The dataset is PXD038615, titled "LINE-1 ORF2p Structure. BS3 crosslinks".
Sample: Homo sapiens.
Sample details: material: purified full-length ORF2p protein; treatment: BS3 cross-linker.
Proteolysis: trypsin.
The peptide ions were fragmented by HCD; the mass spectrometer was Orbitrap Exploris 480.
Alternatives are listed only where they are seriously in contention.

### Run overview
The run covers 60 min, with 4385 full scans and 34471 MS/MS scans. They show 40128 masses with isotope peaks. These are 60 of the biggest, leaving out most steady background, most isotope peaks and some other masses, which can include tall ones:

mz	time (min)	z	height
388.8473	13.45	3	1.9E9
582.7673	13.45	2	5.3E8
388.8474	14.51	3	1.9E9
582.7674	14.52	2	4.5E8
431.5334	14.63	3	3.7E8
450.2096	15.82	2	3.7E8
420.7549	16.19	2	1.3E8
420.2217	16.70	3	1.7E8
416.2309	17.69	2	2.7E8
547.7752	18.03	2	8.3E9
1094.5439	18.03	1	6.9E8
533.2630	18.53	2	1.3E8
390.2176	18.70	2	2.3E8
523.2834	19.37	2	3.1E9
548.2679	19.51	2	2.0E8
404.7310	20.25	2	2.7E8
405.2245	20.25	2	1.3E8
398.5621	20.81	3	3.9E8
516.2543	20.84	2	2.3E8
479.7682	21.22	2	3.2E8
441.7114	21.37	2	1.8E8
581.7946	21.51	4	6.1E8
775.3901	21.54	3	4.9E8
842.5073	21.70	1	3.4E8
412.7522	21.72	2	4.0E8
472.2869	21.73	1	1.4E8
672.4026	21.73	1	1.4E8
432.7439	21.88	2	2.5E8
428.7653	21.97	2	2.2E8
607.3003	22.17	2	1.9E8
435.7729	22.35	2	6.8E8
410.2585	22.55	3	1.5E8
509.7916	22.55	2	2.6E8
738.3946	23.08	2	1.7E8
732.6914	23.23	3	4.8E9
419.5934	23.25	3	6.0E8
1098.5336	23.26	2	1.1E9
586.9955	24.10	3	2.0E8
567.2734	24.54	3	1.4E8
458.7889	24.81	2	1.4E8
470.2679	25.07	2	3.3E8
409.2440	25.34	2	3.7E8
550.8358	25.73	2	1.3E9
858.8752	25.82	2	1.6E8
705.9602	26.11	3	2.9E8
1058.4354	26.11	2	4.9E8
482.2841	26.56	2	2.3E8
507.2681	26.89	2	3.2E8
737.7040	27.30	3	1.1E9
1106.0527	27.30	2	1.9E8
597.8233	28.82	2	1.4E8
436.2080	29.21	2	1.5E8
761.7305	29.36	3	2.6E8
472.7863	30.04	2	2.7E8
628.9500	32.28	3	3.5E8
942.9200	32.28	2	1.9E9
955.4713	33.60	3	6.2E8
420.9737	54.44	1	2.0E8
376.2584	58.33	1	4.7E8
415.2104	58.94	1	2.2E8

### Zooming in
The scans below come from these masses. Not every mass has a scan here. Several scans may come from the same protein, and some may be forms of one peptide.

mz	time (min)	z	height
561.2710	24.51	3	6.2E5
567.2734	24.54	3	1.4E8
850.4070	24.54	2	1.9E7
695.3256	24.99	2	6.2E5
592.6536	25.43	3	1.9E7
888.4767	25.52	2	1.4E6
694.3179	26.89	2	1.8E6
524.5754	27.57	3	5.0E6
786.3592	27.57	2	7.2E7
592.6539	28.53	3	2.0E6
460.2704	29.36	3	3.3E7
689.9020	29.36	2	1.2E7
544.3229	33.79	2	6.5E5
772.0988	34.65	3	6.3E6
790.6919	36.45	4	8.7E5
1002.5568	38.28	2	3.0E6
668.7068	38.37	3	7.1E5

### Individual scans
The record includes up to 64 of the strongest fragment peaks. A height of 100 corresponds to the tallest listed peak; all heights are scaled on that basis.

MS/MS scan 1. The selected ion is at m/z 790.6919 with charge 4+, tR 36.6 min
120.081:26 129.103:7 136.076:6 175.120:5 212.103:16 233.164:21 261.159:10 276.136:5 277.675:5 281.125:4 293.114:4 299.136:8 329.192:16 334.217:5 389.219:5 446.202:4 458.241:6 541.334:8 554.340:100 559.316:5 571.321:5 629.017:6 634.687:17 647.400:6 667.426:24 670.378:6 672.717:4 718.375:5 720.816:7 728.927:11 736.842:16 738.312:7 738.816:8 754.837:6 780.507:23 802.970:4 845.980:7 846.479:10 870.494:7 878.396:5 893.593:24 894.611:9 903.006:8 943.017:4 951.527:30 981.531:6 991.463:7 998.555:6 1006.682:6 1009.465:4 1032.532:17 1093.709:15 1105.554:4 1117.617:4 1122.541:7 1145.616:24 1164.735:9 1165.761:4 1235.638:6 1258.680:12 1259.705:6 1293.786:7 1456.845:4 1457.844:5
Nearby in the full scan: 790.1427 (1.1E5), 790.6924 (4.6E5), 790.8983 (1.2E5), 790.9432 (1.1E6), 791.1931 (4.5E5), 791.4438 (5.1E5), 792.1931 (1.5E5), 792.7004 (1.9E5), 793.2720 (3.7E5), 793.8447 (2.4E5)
Plausible peptides:
  LFQSIEKEGILPNSFYEASIILIPKPGR (confidence 0.99)
From: LINE-1 retrotransposable element ORF2 protein (O00370)
Labelled peaks:
y5	554.340
y17^2	951.527
imm. F	120.081
y8	893.593
y6	667.426
b10	1145.616
y7	780.507
a2	233.164
b9	1032.532
y17^3	634.687
y3	329.192
int PN	212.103
y10	1093.709
y13^2	728.927
b7	846.479
b2	261.159
y11	1164.735
int PNS	299.136
y16^2	903.006
y15^2	845.980
y12	1293.786
int PNSFYE	738.312
b4-H2O	458.241
imm. Y	136.076
y9	1006.682
y12^2	647.400
b5-H2O	571.321
b3	389.219
y13 isotope	1457.844
y6^2	334.217
y5^2	277.675
int FQ	276.136
b6	718.375
y1	175.120
y13	1456.845
y17-NH3^2	943.017
int PNSF	446.202
a10	1117.617
int YE	293.114
int PNS-H2O	281.125

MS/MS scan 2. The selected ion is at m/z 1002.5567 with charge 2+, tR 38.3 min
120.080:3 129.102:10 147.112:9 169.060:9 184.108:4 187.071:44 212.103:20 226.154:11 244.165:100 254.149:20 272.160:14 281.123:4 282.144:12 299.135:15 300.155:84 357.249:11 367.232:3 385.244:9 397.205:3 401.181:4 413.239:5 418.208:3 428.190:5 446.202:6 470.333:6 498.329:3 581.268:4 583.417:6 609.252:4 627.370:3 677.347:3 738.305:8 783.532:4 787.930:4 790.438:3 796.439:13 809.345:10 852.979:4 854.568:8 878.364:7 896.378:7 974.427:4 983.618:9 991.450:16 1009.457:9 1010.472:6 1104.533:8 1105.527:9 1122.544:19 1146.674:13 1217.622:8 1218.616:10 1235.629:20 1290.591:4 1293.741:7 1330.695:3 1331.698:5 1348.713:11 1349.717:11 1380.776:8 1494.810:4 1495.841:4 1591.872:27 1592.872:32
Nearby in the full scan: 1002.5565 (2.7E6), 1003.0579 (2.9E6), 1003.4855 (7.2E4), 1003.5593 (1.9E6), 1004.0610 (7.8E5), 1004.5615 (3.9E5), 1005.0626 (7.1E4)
Plausible peptides:
  EGILPNSFYEASIILIPK (confidence 0.99)
From: LINE-1 retrotransposable element ORF2 protein (O00370)
Labelled peaks:
y2	244.165
b3	300.155
b2	187.071
y14 isotope	1592.872
y14	1591.872
int PN	212.103
int PNS	299.135
a3	272.160
y10	1146.674
y14^2	796.439
b3-H2O	282.144
y2-H2O	226.154
y3	357.249
y1-H2O	129.102
y1	147.112
b2-H2O	169.060
y9	983.618
a4	385.244
int PNSFYE	738.305
y8	854.568
y12	1380.776
y11	1293.741
int PNSF	446.202
y4	470.333
y5	583.417
b4	413.239
y7	783.532
int PN-CO	184.108
y15^2	852.979
y13	1494.810
y14-NH3^2	787.930
int PNS-H2O	281.123
b12-H2O	1290.591
imm. F	120.080

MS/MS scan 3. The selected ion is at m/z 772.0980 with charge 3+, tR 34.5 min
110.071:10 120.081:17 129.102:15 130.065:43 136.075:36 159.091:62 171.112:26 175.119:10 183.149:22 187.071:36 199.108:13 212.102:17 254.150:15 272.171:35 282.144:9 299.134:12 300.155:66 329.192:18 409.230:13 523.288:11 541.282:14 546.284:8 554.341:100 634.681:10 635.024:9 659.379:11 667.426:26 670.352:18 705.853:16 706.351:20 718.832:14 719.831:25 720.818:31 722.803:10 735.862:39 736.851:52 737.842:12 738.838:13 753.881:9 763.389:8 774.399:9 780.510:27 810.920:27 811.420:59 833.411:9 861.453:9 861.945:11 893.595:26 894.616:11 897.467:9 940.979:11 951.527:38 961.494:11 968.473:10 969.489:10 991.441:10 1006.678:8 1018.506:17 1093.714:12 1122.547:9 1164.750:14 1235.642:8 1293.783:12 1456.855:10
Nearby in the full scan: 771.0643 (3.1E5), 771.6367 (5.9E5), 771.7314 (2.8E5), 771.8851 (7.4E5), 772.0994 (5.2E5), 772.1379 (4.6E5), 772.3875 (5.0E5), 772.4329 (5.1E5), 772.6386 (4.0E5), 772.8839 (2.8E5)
Relative to scan 2, this peptide measures about 310.17 Da heavier. Recurring here: that scan's b2 and b3. Shifted by that mass: that scan's y2 to 554.341 (y5 here), y3 to 667.426 (y6 here), y4 to 780.510 (y7 here), y5 to 893.595 (y8 here), y7 to 1093.714 (y10 here).
Plausible peptides:
  EGILPNSFYEASIILIPKPGR (confidence 0.99)
From: LINE-1 retrotransposable element ORF2 protein (O00370)
Labelled peaks:
y5	554.341
b3	300.155
y17^2	951.527
imm. Y	136.075
b2	187.071
y7	780.510
y8	893.595
y6	667.426
y3	329.192
imm. F	120.081
y11	1164.750
y12	1293.783
int PNS	299.134
y10	1093.714
y13	1456.855
y1	175.119
b3-H2O	282.144
y9	1006.678

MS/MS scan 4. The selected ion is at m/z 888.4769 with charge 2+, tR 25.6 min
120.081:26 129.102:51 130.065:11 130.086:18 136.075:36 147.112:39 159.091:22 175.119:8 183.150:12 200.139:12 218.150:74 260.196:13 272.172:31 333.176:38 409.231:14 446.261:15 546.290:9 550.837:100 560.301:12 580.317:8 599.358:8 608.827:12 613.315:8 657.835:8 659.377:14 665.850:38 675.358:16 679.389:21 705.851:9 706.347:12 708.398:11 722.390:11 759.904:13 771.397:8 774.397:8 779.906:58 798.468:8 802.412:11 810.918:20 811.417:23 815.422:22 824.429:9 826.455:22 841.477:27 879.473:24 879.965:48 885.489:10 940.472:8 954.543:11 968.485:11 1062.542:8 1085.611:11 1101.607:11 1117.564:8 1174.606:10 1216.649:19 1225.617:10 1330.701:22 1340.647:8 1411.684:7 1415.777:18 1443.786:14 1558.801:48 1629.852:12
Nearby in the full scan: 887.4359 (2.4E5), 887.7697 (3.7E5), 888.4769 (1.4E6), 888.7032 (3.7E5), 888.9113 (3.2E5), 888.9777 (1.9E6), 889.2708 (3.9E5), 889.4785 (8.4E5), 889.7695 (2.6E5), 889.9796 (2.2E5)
Plausible peptides:
  KENFRPISLMNIDAK (confidence 0.99)
From: LINE-1 retrotransposable element ORF2 protein (O00370)
Labelled peaks:
y2	218.150
b13^2	779.906
y1-H2O	129.102
precursor-NH3^2	879.965
b13	1558.801
y1	147.112
y3	333.176
b11^2	665.850
imm. F	120.081
precursor-H2O^2	879.473
b14^2	815.422
b11	1330.701
b10	1216.649
a12	1415.777
y1-NH3	130.086
b5	675.358
y4	446.261
b12	1443.786
y13^2	759.904
b14	1629.852
b10^2	608.827
y5	560.301
y2-H2O	200.139
b9	1085.611
b12^2	722.390
y10	1101.607
b7	885.489
y14^2	824.429
b13-NH3^2	771.397

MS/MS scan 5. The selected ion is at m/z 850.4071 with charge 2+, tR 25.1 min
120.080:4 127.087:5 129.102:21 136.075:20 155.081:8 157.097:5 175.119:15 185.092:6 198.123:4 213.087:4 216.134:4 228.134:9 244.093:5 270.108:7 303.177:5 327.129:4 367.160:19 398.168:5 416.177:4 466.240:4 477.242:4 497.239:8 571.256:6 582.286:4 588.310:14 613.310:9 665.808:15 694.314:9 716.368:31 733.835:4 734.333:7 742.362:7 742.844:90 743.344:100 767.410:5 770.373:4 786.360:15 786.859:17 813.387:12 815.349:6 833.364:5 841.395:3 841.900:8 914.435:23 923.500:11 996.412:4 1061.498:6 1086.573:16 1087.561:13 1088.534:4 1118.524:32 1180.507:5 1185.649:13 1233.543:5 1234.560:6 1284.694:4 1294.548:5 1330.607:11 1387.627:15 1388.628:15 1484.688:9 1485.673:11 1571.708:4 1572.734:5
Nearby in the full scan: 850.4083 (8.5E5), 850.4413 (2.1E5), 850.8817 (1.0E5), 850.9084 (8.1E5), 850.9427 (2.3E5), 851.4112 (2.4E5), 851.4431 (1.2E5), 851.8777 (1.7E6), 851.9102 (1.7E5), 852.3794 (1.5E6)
Plausible peptides:
  KSPGPDGFTAEFYQR (confidence 0.99)
From: LINE-1 retrotransposable element ORF2 protein (O00370)
Labelled peaks:
y13^2 isotope	743.344
y13^2	742.844
y9	1118.524
y7	914.435
imm. Y	136.075
int PGPD	367.160
y14^2 isotope	786.859
y11^2	665.808
y1	175.119
y14^2	786.360
y12	1387.627
y12 isotope	1388.628
y6	813.387
y11	1330.607
y4	613.310
y13	1484.688
y12^2	694.314
int PG	155.081
precursor-NH3^2	841.900
y13-NH3^2	734.333
int GPD	270.108
b12	1234.560
y8	1061.498
int SP	185.092
int PG-CO	127.087
y10	1233.543
int SP-CO	157.097
y2	303.177
b6	582.286
y14	1571.708
y3	466.240
imm. F	120.080
b2	216.134
int PD	213.087
int GPDG	327.129
b2-H2O	198.123
y13-H2O^2	733.835
precursor-H2O^2	841.395
Likely co-fragmented peptide: GADATVVYGVNHDILR (2+, m/z 850.44): b3 244.093, b5 416.177, y6 767.410, y8 923.500, y9 1086.573

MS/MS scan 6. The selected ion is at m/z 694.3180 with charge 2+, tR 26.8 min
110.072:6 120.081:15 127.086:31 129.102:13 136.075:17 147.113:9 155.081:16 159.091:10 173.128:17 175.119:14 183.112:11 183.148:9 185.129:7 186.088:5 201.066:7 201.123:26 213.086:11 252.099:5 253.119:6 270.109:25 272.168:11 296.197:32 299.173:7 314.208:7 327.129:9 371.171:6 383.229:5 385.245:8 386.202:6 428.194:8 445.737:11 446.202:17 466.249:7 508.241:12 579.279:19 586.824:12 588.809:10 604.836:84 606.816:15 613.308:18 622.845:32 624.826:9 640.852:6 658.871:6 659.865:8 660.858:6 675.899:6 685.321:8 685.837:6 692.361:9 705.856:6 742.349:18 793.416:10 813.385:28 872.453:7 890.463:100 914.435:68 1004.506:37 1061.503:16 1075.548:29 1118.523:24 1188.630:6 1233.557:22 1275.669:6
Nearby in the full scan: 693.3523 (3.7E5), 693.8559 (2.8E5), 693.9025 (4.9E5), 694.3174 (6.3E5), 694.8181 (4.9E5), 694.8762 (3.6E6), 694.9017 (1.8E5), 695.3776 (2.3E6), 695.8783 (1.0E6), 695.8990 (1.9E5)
Relative to scan 5, this peptide measures about 312.18 Da lighter. Shared peaks include that scan's y1, y4, y6, y7, y8, y9 and y10. Moved by the same mass: that scan's b6 to 270.109 (b3 here).
Plausible peptides:
  GPDGFTAEFYQR (confidence 0.99)
From: LINE-1 retrotransposable element ORF2 protein (O00370)
Labelled peaks:
y7	914.435
a2	127.086
y6	813.385
b3	270.109
y9	1118.523
y10	1233.557
y4	613.308
y5	742.349
imm. Y	136.075
y8	1061.503
b2	155.081
imm. F	120.081
y1	175.119
b4	327.129
b3-H2O	252.099

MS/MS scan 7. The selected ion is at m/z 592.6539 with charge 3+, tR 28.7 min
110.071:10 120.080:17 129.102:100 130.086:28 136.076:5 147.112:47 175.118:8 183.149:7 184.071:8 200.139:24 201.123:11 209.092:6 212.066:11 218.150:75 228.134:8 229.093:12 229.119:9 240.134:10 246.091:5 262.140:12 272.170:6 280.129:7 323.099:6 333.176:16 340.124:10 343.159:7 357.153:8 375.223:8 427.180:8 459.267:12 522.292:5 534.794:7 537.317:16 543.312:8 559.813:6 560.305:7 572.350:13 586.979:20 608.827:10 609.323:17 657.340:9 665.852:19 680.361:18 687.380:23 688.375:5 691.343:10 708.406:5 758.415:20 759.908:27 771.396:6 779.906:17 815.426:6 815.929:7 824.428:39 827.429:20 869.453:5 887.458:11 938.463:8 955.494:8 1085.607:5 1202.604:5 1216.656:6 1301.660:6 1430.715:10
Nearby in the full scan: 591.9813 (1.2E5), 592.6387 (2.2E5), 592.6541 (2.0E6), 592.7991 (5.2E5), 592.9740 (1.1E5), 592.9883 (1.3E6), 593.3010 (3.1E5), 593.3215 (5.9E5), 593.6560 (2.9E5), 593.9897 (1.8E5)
Same neutral mass as scan 4, in a different charge state, but 3 min later. Shared peaks include that scan's b13^2, b14^2, y1, y2, y3, y5, y13^2 and y14^2.
Plausible peptides:
  KENFRPISLMNIDAK (confidence 0.99)
From: LINE-1 retrotransposable element ORF2 protein (O00370)
Labelled peaks:
y1-H2O	129.102
y2	218.150
y1	147.112
y14^2	824.428
y1-NH3	130.086
y13^2	759.908
y2-H2O	200.139
precursor-NH3^3	586.979
b11^2	665.852
b13^2	779.906
imm. F	120.080
y3	333.176
y2-NH3	201.123
b2-H2O	240.134
y6	691.343
b10^2	608.827
int ID	229.119
b5-H2O	657.340
int NI	228.134
b9^2	543.312
b8-NH3	955.494
int NID	343.159
y5	560.305
b9-NH3^2	534.794
b14^2 isotope	815.929
b14^2	815.426
b13-NH3^2	771.396
b10	1216.656
b9	1085.607
int MN	246.091

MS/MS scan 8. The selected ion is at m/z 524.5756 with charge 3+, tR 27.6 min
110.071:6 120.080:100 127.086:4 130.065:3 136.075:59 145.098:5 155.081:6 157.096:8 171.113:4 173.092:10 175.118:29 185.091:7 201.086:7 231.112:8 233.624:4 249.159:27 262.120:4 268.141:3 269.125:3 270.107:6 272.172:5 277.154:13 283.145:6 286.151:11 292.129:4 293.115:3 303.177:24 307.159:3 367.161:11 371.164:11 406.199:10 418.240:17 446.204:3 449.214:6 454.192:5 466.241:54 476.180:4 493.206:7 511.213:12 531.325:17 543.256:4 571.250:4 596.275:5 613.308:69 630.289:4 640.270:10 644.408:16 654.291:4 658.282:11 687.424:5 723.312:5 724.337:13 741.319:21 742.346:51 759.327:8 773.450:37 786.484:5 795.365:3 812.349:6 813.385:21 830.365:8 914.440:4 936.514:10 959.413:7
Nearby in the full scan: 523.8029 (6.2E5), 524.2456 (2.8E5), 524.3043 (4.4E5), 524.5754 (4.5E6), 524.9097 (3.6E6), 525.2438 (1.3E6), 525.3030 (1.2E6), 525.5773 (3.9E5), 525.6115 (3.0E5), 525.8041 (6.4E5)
Compared with scan 5, the neutral mass is about 128.09 Da lighter. Recurring here: scan 5's y1, y2, y3, y4, y6 and y7. Shifted by that mass: that scan's b6 to 454.192 (b5 here).
Plausible peptides:
  SPGPDGFTAEFYQR (confidence 0.99)
From: LINE-1 retrotransposable element ORF2 protein (O00370)
Labelled peaks:
imm. F	120.080
y4	613.308
imm. Y	136.075
y3	466.241
y5	742.346
y1	175.118
y2	303.177
b8-H2O	741.319
y6	813.385
y5-H2O	724.337
b6	511.213
int PGPD	367.161
y2-NH3	286.151
b7	658.282
int TA	173.092
b7-H2O	640.270
b8	759.327
a2	157.096
b9	830.365
b6-H2O	493.206
b10	959.413
b2	185.091
int AE	201.086
b9-H2O	812.349
int GPD	270.107
y3-NH3	449.214
int PG	155.081
int TA-CO	145.098
b5	454.192
y4-NH3	596.275
a7	630.289
int YQ	292.129
int PGPDGF	571.250
y3^2	233.624
y7	914.440
int PG-CO	127.086
y4^2	307.159

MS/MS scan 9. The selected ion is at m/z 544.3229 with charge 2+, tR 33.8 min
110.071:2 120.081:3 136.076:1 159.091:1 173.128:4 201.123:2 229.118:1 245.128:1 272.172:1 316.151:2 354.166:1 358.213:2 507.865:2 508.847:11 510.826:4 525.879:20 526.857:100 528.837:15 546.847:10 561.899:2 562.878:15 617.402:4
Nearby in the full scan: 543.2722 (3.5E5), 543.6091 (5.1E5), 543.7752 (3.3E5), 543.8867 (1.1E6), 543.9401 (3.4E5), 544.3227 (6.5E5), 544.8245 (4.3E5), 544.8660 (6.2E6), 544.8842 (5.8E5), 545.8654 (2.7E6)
Plausible peptides:
  EELVPFLLK (confidence 0.60)
  another sequence or form (confidence 0.40)
From: LINE-1 retrotransposable element ORF2 protein (O00370), if the peptide is right
Labelled peaks:
y5	617.402
imm. F	120.081
b3-H2O	354.166

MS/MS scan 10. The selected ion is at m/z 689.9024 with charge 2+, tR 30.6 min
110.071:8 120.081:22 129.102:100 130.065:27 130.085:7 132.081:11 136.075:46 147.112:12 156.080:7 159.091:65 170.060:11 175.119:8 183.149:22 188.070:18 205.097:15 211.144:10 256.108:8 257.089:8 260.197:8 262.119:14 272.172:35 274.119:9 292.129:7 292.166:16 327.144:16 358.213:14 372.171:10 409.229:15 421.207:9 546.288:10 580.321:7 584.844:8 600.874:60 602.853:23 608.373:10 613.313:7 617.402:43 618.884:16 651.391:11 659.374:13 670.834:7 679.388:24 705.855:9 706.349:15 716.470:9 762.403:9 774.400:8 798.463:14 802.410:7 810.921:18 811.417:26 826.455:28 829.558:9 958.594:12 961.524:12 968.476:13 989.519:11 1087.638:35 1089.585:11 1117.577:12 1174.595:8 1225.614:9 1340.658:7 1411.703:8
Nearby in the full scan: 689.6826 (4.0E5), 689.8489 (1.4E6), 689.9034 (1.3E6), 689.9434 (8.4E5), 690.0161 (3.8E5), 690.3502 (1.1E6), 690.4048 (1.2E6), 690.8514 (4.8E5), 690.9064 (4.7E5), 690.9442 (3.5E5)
Plausible peptides:
  YKEELVPFLLK (confidence 0.99)
From: LINE-1 retrotransposable element ORF2 protein (O00370)
Labelled peaks:
y1-H2O	129.102
imm. Y	136.075
y5	617.402
y9	1087.638
imm. F	120.081
b2	292.166
int PFL	358.213
y1	147.112
y8	958.594
y10^2	608.373
b6	762.403
y6	716.470
b3	421.207
y7	829.558
y2	260.197
y1-NH3	130.085

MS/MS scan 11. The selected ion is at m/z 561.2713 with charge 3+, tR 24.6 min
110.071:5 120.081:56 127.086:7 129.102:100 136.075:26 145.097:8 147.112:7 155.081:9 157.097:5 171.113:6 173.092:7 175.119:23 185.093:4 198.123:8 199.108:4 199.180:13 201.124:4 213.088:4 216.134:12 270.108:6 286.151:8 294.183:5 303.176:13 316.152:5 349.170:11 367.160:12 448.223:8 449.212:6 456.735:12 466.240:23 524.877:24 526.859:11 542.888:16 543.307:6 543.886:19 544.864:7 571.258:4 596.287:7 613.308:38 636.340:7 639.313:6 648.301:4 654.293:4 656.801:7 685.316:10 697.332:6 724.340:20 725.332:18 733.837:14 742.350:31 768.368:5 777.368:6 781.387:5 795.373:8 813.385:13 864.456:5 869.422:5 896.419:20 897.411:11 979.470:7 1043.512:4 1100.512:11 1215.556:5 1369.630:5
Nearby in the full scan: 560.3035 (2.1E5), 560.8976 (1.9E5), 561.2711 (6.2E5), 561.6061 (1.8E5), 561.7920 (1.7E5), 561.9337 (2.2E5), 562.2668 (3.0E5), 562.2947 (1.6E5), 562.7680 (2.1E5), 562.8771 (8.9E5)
Against scan 5, the neutral mass is about 18.01 Da lighter. The peaks in common include scan 5's b2, y1, y2, y3, y4 and y6. Shifted by that mass, divided by the ion's charge: that scan's y7 to 896.419, y8 to 1043.512, y9 to 1100.512, y10 to 1215.556, y11^2 to 656.801.
Plausible peptides:
  KSPGPDGFT[Dehydrated]AEFYQR (confidence 0.85)
  another sequence or form (confidence 0.15)
From: LINE-1 retrotransposable element ORF2 protein (O00370)
Labelled peaks:
imm. F	120.081
y4	613.308
y5	742.350
imm. Y	136.075
y1	175.119
y3	466.240
y5-H2O	724.340
y7	896.419
y5-NH3	725.332
y13^2	733.837
y6	813.385
y2	303.176
int PGPD	367.160
b2	216.134
y9	1100.512
y12^2	685.316
int PG	155.081
b2-H2O	198.123
y6-H2O	795.373
y2-NH3	286.151
int PG-CO	127.086
y4-NH3	596.287
y11^2	656.801
y3-NH3	449.212
b7	639.313
int GPD	270.108
y14^2	777.368
b8-H2O	768.368
b3^2	157.097
y10	1215.556
b9	869.422
y12	1369.630
y8	1043.512
b2-NH3	199.108
int PD	213.088
int SP	185.093

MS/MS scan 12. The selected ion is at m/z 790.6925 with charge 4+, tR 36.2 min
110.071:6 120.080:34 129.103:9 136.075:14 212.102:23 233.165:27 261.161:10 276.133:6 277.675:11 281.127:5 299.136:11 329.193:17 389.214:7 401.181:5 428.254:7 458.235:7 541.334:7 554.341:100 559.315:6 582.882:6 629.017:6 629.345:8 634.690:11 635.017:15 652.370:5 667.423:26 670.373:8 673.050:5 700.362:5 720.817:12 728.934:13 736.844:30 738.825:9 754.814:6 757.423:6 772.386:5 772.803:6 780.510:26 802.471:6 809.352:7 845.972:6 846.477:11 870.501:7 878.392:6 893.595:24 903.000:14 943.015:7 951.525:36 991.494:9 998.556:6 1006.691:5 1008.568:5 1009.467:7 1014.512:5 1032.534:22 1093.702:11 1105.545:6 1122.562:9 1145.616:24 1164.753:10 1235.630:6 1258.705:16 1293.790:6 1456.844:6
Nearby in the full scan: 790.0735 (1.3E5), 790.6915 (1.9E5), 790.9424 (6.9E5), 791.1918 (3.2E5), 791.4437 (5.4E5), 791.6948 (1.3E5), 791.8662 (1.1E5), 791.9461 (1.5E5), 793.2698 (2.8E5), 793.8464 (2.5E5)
The same precursor as scan 1 and at about the same time. The peaks in common include that scan's y11, y12, y13, y13^2, y15^2, y16^2, y17^2 and y17^3.
Plausible peptides:
  LFQSIEKEGILPNSFYEASIILIPKPGR (confidence 0.99)
From: LINE-1 retrotransposable element ORF2 protein (O00370)
Labelled peaks:
y5	554.341
y17^2	951.525
imm. F	120.080
a2	233.165
y6	667.423
y7	780.510
y8	893.595
b10	1145.616
int PN	212.102
b9	1032.534
y3	329.193
b11	1258.705
imm. Y	136.075
y16^2	903.000
y13^2	728.934
y17^3	634.690
y5^2	277.675
int PNS	299.136
b7	846.477
y10	1093.702
b2	261.161
y11	1164.753
y17-NH3^2	943.015
b4-H2O	458.235
b3	389.214
int KEGI	428.254
y14^2	802.471
y12	1293.790
y13	1456.844
y11^2	582.882
int FQ	276.133
y15^2	845.972
y9	1006.691
b9-H2O	1014.512
b6-H2O	700.362
int PNS-H2O	281.127

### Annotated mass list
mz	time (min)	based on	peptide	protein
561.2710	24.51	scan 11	KSPGPDGFT[Dehydrated]AEFYQR	LINE-1 retrotransposable element ORF2 protein (O00370)
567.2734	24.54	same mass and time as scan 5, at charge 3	KSPGPDGFTAEFYQR	LINE-1 retrotransposable element ORF2 protein (O00370)
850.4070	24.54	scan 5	KSPGPDGFTAEFYQR	LINE-1 retrotransposable element ORF2 protein (O00370)
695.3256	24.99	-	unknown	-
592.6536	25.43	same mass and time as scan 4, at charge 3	KENFRPISLMNIDAK	LINE-1 retrotransposable element ORF2 protein (O00370)
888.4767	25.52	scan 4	KENFRPISLMNIDAK	LINE-1 retrotransposable element ORF2 protein (O00370)
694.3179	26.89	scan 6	GPDGFTAEFYQR	LINE-1 retrotransposable element ORF2 protein (O00370)
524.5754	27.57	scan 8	SPGPDGFTAEFYQR	LINE-1 retrotransposable element ORF2 protein (O00370)
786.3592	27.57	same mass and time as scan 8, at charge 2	SPGPDGFTAEFYQR	LINE-1 retrotransposable element ORF2 protein (O00370)
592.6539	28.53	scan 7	KENFRPISLMNIDAK	LINE-1 retrotransposable element ORF2 protein (O00370)
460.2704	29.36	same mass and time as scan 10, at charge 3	YKEELVPFLLK	LINE-1 retrotransposable element ORF2 protein (O00370)
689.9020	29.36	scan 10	YKEELVPFLLK	LINE-1 retrotransposable element ORF2 protein (O00370)
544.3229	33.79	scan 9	EELVPFLLK (uncertain)	LINE-1 retrotransposable element ORF2 protein (O00370), if the peptide is right
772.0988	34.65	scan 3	EGILPNSFYEASIILIPKPGR	LINE-1 retrotransposable element ORF2 protein (O00370)
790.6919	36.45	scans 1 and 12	LFQSIEKEGILPNSFYEASIILIPKPGR	LINE-1 retrotransposable element ORF2 protein (O00370)
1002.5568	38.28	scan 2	EGILPNSFYEASIILIPK	LINE-1 retrotransposable element ORF2 protein (O00370)
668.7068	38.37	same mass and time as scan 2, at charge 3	EGILPNSFYEASIILIPK	LINE-1 retrotransposable element ORF2 protein (O00370)

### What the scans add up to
- Scans 1, 2, 3, 4, 5, 6, 7, 8, 10, 11 and 12: 8 peptides of LINE-1 retrotransposable element ORF2 protein (O00370). These scans cover residues 469-522 and 527-541 of its 1275 residues. Scan 9 may belong here too.